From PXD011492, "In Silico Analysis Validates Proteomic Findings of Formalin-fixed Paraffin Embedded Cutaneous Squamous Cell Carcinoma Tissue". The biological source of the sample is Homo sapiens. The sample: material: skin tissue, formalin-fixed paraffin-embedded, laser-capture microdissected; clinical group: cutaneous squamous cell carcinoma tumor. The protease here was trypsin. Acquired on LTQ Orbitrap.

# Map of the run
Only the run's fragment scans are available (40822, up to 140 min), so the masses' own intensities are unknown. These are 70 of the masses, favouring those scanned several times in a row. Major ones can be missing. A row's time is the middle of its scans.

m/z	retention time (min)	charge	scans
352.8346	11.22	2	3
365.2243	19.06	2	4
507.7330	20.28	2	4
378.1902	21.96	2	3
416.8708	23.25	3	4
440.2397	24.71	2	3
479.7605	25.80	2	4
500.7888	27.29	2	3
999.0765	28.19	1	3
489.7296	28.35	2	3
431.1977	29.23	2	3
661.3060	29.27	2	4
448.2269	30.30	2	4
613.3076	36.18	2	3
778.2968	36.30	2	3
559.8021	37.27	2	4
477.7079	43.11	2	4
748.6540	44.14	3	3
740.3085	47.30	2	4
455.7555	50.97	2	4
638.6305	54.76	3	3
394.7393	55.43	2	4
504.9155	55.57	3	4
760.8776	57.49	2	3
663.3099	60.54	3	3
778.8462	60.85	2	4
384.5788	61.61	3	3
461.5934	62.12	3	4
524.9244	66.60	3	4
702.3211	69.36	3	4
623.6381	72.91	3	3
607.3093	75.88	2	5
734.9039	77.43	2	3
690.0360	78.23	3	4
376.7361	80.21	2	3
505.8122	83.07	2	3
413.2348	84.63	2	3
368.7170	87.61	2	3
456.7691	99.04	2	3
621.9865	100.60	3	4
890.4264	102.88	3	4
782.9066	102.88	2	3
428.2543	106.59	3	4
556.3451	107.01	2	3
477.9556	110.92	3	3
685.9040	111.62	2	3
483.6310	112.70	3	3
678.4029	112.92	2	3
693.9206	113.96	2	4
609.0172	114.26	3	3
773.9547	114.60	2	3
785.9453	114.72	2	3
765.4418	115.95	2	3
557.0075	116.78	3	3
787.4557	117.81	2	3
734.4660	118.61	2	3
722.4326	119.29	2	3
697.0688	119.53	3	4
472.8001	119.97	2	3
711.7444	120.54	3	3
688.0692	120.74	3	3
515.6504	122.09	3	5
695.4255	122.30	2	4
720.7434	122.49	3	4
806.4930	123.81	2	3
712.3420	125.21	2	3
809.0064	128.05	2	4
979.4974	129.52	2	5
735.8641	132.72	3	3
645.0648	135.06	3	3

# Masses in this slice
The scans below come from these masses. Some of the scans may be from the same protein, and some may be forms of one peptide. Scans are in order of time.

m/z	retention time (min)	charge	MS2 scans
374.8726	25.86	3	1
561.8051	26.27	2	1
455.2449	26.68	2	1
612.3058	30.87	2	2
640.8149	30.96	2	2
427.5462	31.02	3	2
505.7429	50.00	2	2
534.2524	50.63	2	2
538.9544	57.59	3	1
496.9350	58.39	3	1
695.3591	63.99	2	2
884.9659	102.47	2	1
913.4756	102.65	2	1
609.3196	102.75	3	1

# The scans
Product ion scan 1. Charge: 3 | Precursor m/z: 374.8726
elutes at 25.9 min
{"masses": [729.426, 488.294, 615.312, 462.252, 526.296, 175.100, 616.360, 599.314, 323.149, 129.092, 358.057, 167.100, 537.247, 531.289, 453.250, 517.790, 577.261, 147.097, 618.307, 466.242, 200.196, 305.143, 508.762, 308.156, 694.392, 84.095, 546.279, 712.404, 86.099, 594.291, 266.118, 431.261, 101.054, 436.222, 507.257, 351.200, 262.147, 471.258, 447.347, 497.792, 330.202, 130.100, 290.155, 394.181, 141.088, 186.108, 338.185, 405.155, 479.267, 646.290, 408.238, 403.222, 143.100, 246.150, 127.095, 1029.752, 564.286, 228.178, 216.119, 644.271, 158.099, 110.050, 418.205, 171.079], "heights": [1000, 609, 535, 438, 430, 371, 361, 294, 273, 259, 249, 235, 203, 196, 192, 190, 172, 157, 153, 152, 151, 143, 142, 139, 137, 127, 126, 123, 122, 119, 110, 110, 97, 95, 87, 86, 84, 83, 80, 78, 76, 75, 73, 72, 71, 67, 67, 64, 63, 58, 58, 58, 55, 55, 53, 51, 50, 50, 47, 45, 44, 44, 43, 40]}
What it could be: {"AGAH(cam)LQGGAKR": "30%", "(cam)-AGAHLQGGAKR": "5%"}
The doubt is over which residue is modified.
Source protein: Glyceraldehyde-3-phosphate dehydrogenase (GAPDH, P04406), if the peptide is right
Annotation (best match):
ion	m/z
y_5	488.294
y_6 +Q	616.360
y_7 +L	729.426
y_10(2+) +GAH(cam)	526.296
b_4	394.181
b_5 +L	507.257
y_7-NH3	712.404
b_6-NH3	618.307
b_10-NH3(2+)	466.242

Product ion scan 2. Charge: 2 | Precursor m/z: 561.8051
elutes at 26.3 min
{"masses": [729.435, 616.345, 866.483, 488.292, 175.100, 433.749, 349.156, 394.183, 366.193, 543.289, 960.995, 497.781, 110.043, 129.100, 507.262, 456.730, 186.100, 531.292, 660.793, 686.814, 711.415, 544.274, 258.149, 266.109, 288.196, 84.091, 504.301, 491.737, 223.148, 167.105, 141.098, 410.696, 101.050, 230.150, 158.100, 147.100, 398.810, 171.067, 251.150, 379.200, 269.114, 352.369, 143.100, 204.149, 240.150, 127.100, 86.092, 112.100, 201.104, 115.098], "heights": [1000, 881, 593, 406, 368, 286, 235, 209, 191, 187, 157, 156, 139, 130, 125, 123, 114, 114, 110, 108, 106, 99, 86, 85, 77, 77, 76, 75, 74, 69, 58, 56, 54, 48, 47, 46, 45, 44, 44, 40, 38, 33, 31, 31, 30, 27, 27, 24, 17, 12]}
What it could be: unassigned

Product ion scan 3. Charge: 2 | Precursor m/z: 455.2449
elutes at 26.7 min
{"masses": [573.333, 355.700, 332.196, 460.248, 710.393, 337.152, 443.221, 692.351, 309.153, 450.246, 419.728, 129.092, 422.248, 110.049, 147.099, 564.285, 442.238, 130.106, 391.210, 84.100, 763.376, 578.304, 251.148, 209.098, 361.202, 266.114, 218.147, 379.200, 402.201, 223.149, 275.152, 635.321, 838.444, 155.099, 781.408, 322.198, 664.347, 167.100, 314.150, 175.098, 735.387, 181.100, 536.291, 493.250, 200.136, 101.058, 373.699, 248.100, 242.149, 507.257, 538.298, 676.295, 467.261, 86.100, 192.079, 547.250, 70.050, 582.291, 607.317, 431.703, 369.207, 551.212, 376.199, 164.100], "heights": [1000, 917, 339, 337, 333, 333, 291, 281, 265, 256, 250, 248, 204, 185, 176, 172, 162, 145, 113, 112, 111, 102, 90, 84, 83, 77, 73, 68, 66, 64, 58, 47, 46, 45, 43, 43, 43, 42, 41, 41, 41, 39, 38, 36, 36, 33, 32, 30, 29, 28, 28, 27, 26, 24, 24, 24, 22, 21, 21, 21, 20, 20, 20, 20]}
What it could be: {"AGAHLQGGAK": "99%"}
Source protein: Glyceraldehyde-3-phosphate dehydrogenase (GAPDH, P04406)
Annotation:
ion	m/z
y_2 +AK	218.147
y_4 +GG	332.196
y_5 +Q	460.248
y_6 +L	573.333
y_7 +H	710.393
y_7(2+)	355.700
y_9 +GA	838.444
y_9(2+)	419.728
b_5	450.246
b_6 +Q	578.304
b_7 +G	635.321
b_8 +G	692.351
b_9 +A	763.376
y_2-H2O	200.136
y_5-NH3	443.221
a_5	422.248
a_8	664.347
a_9	735.387
LQ internal	242.149
HL internal	251.148

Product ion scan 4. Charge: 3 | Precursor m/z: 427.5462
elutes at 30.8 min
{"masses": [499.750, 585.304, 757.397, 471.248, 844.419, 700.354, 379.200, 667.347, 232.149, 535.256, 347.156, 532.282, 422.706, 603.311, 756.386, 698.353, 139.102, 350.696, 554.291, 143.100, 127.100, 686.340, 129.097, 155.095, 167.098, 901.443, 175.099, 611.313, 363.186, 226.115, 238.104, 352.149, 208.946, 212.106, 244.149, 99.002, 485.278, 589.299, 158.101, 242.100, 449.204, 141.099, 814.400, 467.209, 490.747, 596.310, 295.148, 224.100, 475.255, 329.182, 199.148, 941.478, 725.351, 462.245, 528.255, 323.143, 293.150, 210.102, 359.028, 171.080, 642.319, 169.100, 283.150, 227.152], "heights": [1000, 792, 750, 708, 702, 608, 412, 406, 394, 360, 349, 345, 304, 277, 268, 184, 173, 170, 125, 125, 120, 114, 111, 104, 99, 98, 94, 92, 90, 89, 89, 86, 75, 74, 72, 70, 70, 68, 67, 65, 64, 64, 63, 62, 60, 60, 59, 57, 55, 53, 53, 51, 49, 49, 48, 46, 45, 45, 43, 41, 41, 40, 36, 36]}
What it could be: not identified

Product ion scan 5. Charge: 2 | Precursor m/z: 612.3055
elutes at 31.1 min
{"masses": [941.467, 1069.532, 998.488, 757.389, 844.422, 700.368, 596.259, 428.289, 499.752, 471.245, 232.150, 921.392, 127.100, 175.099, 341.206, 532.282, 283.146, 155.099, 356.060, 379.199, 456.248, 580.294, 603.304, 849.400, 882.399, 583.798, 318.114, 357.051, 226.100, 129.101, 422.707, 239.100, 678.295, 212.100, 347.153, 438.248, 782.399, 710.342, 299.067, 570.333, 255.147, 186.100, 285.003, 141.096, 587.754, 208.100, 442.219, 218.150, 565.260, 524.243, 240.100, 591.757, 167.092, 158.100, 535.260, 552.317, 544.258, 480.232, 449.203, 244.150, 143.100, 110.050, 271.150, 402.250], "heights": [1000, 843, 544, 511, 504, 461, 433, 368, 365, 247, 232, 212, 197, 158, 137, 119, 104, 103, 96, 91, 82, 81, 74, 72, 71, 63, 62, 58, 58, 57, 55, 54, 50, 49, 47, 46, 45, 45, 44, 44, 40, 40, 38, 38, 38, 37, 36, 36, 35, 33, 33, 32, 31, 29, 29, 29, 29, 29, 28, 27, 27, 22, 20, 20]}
What it could be: {"GPAGPSGPAGKDGR": "99%"}
Source protein: Collagen alpha-2(I) chain (COL1A2, P08123)
Annotation:
ion	m/z
y_5	532.282
y_7 +PA	700.368
y_8 +G	757.389
y_8(2+)	379.199
y_9 +S	844.422
y_9(2+)	422.707
y_10 +P	941.467
y_10(2+)	471.245
y_11 +G	998.488
y_11(2+)	499.752
y_12 +A	1069.532
y_12(2+)	535.260
y_13(2+) +P	583.798
b_7	524.243
b_6-H2O	449.203
p-H2O(2+)	603.304

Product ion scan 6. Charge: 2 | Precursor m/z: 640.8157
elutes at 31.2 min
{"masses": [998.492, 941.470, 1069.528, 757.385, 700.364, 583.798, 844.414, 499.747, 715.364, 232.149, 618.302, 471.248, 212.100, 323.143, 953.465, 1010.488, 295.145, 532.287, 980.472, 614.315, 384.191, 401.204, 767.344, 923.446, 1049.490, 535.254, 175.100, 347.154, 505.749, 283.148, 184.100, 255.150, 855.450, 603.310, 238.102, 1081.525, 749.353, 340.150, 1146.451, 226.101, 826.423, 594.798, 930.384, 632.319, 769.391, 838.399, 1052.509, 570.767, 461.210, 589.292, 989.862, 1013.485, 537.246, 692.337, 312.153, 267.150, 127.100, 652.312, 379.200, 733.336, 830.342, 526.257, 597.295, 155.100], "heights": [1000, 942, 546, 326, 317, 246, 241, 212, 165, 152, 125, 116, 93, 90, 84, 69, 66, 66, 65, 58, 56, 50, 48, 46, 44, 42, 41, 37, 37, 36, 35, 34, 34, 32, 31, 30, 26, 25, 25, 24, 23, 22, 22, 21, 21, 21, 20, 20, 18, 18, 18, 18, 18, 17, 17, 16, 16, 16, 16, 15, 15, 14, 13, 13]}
Compared with scan 5, the neutral mass is about 57.02 Da heavier. The peaks in common include scan 5's y_8(2+), y_9, y_10, y_10(2+), y_11, y_11(2+), y_12 and y_13(2+).
What it could be: {"(cam)-GPAGPSGPAGKDGR": "65%"}
Source protein: Collagen alpha-2(I) chain (COL1A2, P08123), if the peptide is right
Annotation:
ion	m/z
y_5	532.287
y_6 +A	603.310
y_7 +P	700.364
y_8 +G	757.385
y_8(2+)	379.200
y_9 +S	844.414
y_10 +P	941.470
y_10(2+)	471.248
y_11 +G	998.492
y_11(2+)	499.747
y_12 +A	1069.528
y_13(2+) +P	583.798
b_2 +(cam)-GP	212.100
b_9	749.353
b_12 +GKD	1049.490
y_9-H2O	826.423
y_10-H2O	923.446
y_11-H2O	980.472
y_12-NH3	1052.509
y_12-H2O(2+)	526.257
a_3	255.150

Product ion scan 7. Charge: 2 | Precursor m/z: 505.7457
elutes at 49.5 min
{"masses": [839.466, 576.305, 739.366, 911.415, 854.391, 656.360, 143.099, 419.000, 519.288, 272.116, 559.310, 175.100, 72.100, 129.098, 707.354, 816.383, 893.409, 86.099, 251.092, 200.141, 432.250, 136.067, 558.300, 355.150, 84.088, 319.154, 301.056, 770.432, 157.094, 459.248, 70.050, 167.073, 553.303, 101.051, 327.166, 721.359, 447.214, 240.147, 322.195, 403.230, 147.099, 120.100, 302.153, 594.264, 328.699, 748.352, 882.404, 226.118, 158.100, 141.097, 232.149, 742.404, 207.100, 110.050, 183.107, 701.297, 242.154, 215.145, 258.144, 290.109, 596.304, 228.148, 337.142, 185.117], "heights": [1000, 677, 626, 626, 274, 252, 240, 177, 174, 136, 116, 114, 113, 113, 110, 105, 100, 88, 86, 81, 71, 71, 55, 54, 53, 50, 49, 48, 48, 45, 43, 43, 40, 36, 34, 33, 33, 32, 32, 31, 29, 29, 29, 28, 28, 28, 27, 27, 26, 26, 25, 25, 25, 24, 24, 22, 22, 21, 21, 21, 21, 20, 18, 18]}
What it could be: {"VGDYGSLSGR": "99%"}
Source protein: Cathepsin Z (CTSZ, Q9UBR2)
Annotation:
ion	m/z
y_4	432.250
y_5 +S	519.288
y_6 +G	576.305
y_7 +Y	739.366
y_8 +D	854.391
y_9 +G	911.415
b_2 +VG	157.094
y_6-H2O	558.300
y_7-H2O	721.359
y_9-H2O	893.409
GSL internal	258.144

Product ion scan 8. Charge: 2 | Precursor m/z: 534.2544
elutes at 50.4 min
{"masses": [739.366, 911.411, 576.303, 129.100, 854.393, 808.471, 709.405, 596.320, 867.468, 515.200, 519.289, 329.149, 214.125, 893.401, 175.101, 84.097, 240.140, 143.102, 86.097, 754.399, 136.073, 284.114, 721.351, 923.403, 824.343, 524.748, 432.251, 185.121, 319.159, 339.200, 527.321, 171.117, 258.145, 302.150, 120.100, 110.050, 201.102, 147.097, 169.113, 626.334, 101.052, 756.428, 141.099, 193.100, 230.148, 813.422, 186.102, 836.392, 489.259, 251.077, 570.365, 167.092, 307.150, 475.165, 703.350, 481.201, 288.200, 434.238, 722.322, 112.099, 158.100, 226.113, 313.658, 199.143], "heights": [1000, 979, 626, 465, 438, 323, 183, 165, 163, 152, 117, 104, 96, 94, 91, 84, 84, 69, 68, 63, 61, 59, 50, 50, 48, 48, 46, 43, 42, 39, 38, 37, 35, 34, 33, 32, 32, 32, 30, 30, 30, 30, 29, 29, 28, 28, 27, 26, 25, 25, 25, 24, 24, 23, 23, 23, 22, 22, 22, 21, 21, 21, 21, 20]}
Against scan 7, the neutral mass is about 57.02 Da heavier. The peaks in common include scan 7's y_4, y_5, y_6, y_7, y_8 and y_9.
What it could be: {"(cam)-VGDYGSLSGR": "85%"}
Source protein: Cathepsin Z (CTSZ, Q9UBR2)
Annotation:
ion	m/z
y_4	432.251
y_5 +S	519.289
y_6 +G	576.303
y_7 +Y	739.366
y_8 +D	854.393
y_9 +G	911.411
b_3 +(cam)-VGD	329.149
b_9	893.401
y_3-NH3	302.150
y_7-H2O	721.351
y_8-H2O	836.392
a_1	129.100
GSL internal	258.145
immonium L/I	86.097
immonium Y	136.073

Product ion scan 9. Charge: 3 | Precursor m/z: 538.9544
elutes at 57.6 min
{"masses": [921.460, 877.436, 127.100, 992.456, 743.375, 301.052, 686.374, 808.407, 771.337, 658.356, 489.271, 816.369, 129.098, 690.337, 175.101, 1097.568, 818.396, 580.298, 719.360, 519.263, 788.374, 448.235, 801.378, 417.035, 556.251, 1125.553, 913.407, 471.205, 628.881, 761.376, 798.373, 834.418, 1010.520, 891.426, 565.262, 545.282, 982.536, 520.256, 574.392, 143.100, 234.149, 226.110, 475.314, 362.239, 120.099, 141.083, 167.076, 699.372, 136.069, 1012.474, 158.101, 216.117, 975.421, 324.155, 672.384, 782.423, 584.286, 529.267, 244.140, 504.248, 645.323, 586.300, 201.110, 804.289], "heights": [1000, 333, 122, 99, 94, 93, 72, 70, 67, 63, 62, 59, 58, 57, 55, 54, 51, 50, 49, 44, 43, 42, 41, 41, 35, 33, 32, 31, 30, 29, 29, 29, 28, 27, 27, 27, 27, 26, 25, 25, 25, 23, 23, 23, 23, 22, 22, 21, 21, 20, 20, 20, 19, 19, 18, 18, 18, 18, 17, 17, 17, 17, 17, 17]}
What it could be: {"(cam)-ADDGRPFPQVIKSK": "35%"}
Source protein: Fructose-bisphosphate aldolase A (ALDOA, P04075), if the peptide is right
Annotation:
ion	m/z
y_2 +SK	234.149
y_3 +K	362.239
y_5 +VI	574.392
y_11(2+)	628.881
b_7	816.369
b_8 +P	913.407
a_7	788.374

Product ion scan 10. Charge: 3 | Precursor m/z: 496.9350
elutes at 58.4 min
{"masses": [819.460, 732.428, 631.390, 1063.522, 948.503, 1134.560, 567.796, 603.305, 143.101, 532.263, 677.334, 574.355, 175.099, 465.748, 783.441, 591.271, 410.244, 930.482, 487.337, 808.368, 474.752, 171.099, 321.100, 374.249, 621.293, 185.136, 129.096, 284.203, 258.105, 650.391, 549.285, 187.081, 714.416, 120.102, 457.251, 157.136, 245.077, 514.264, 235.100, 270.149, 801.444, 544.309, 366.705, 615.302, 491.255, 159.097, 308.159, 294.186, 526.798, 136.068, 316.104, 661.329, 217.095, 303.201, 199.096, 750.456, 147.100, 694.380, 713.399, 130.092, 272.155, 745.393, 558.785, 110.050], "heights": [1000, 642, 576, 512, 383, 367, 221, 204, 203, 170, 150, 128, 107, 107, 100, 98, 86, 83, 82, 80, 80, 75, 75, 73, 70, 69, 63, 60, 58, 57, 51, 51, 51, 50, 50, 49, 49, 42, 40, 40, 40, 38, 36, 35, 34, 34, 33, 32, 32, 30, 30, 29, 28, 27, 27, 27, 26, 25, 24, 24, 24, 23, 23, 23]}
What it could be: {"GILAADESTGSIAKR": "99%"}
Source protein: Fructose-bisphosphate aldolase A (ALDOA, P04075)
Annotation:
ion	m/z
y_3 +AKR	374.249
y_4 +I	487.337
y_5 +S	574.355
y_6 +G	631.390
y_7 +T	732.428
y_8 +S	819.460
y_8(2+)	410.244
y_9 +E	948.503
y_9(2+)	474.752
y_10 +D	1063.522
y_10(2+)	532.263
y_11 +A	1134.560
y_11(2+)	567.796
y_12(2+) +A	603.305
y_7-H2O	714.416
y_8-H2O	801.444
y_9-H2O	930.482
y_9-H2O(2+)	465.748
y_11-H2O(2+)	558.785
p-NH3(3+)	491.255
DE internal	245.077
AAD internal	258.105

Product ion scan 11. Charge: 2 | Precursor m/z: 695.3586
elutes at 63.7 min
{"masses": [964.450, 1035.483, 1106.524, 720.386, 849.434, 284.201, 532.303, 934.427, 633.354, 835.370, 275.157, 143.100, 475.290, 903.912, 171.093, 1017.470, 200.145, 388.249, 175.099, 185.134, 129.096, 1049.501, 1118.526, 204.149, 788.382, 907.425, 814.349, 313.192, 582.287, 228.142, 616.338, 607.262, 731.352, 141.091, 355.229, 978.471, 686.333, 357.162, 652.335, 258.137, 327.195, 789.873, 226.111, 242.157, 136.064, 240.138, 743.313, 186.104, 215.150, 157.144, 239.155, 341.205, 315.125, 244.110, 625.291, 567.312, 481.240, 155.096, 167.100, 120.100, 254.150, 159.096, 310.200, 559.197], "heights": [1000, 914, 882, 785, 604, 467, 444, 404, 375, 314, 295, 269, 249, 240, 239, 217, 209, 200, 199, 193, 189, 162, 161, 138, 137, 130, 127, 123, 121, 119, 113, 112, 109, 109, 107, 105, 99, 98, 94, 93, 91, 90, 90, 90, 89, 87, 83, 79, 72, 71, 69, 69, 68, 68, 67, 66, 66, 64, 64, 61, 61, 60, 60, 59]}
What it could be: no confident match

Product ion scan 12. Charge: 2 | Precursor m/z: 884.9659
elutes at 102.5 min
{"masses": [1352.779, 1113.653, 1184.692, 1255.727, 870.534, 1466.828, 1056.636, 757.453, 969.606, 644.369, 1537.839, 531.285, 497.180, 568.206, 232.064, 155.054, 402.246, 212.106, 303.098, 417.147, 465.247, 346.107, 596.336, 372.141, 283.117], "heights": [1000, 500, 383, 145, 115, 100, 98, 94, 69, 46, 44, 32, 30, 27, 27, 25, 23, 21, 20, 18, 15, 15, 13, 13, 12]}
What it could be: {"AC(cam)ANPAAGSVILLENLR": "99%"}
Source protein: Phosphoglycerate kinase 1 (PGK1, P00558)
Annotation:
ion	m/z
y_3 +NLR	402.246
y_4 +E	531.285
y_5 +L	644.369
y_6 +L	757.453
y_7 +I	870.534
y_8 +V	969.606
y_9 +S	1056.636
y_10 +G	1113.653
y_11 +A	1184.692
y_12 +A	1255.727
y_13 +P	1352.779
y_14 +N	1466.828
b_4	417.147
b_5-NH3	497.180

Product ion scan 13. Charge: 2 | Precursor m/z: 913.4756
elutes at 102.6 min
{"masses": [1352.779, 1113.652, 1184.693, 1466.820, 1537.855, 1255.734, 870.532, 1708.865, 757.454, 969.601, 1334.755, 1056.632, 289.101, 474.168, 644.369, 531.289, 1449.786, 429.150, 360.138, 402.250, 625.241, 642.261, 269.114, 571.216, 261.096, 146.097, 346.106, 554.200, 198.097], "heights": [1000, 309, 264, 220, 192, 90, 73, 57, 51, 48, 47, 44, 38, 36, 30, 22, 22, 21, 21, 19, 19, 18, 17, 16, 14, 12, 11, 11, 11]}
Relative to scan 12, this peptide measures about 57.02 Da heavier. The peaks in common include that scan's y_7, y_8, y_9, y_10, y_11, y_12, y_13 and y_14. Shifted by that mass: scan 12's b_4 to 474.168.
What it could be: {"(cam)-AC(cam)ANPAAGSVILLENLR": "80%"}
Source protein: Phosphoglycerate kinase 1 (PGK1, P00558), if the peptide is right
Annotation:
ion	m/z
y_3 +NLR	402.250
y_4 +E	531.289
y_5 +L	644.369
y_6 +L	757.454
y_7 +I	870.532
y_8 +V	969.601
y_9 +S	1056.632
y_10 +G	1113.652
y_11 +A	1184.693
y_12 +A	1255.734
y_13 +P	1352.779
y_14 +N	1466.820
y_15 +A	1537.855
b_4	474.168
b_5 +P	571.216
b_6 +A	642.261
y_13-H2O	1334.755
y_14-NH3	1449.786
b_5-NH3	554.200
b_6-NH3	625.241
a_2	261.096

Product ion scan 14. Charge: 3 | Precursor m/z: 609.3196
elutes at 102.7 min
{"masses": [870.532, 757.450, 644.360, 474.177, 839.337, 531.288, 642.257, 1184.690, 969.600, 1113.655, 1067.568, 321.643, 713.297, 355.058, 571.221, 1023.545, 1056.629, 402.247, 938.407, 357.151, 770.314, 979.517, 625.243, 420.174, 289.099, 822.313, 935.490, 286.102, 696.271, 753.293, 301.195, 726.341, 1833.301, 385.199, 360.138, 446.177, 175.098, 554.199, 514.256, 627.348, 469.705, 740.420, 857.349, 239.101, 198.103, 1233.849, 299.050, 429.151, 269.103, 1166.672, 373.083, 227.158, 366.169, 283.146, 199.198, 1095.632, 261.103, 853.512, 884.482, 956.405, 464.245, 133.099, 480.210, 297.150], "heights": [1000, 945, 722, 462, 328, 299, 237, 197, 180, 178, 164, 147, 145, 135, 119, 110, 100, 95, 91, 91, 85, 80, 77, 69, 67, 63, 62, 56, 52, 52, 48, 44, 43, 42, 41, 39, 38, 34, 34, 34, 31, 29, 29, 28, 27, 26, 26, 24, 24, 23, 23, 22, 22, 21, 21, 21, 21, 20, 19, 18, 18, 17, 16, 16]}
Compared with scan 12, the neutral mass is about 57.02 Da heavier. Shared peaks include scan 12's y_4, y_5, y_6, y_7, y_8, y_9, y_10 and y_11. Moved by the same mass: that scan's b_4 to 474.177.
What it could be: {"(cam)-AC(cam)ANPAAGSVILLENLR": "90%"}
Source protein: Phosphoglycerate kinase 1 (PGK1, P00558)
Annotation:
ion	m/z
y_3 +NLR	402.247
y_4 +E	531.288
y_5 +L	644.360
y_6 +L	757.450
y_7 +I	870.532
y_8 +V	969.600
y_9 +S	1056.629
y_10 +G	1113.655
y_11 +A	1184.690
b_2 +(cam)-AC(cam)	289.099
b_3 +A	360.138
b_4 +N	474.177
b_5 +P	571.221
b_6 +A	642.257
b_7 +A	713.297
b_8 +G	770.314
b_9 +S	857.349
b_10 +V	956.405
y_4-NH3	514.256
y_5-NH3	627.348
y_6-NH3	740.420
y_7-NH3	853.512
y_10-H2O	1095.632
y_11-H2O	1166.672
b_5-NH3	554.199
b_6-NH3	625.243
b_7-NH3	696.271
b_8-NH3	753.293
b_9-H2O	839.337
b_10-H2O	938.407
a_2	261.103
a_4	446.177

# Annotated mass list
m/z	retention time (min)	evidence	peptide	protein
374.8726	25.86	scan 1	AGAH(cam)LQGGAKR (only a guess)	GAPDH, if the peptide is right
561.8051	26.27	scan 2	unassigned	-
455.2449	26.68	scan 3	AGAHLQGGAK	GAPDH
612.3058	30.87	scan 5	GPAGPSGPAGKDGR	COL1A2
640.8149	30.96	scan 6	(cam)-GPAGPSGPAGKDGR (uncertain)	COL1A2, if the peptide is right
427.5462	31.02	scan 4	unassigned	-
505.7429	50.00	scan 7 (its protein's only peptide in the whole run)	VGDYGSLSGR	CTSZ (rests on one peptide)
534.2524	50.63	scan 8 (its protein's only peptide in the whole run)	(cam)-VGDYGSLSGR	CTSZ (rests on one peptide)
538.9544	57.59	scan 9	(cam)-ADDGRPFPQVIKSK (only a guess)	ALDOA, if the peptide is right
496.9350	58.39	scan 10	GILAADESTGSIAKR	ALDOA
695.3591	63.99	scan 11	unassigned	-
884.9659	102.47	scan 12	AC(cam)ANPAAGSVILLENLR	PGK1
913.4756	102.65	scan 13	(cam)-AC(cam)ANPAAGSVILLENLR (uncertain)	PGK1, if the peptide is right
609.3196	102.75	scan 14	(cam)-AC(cam)ANPAAGSVILLENLR	PGK1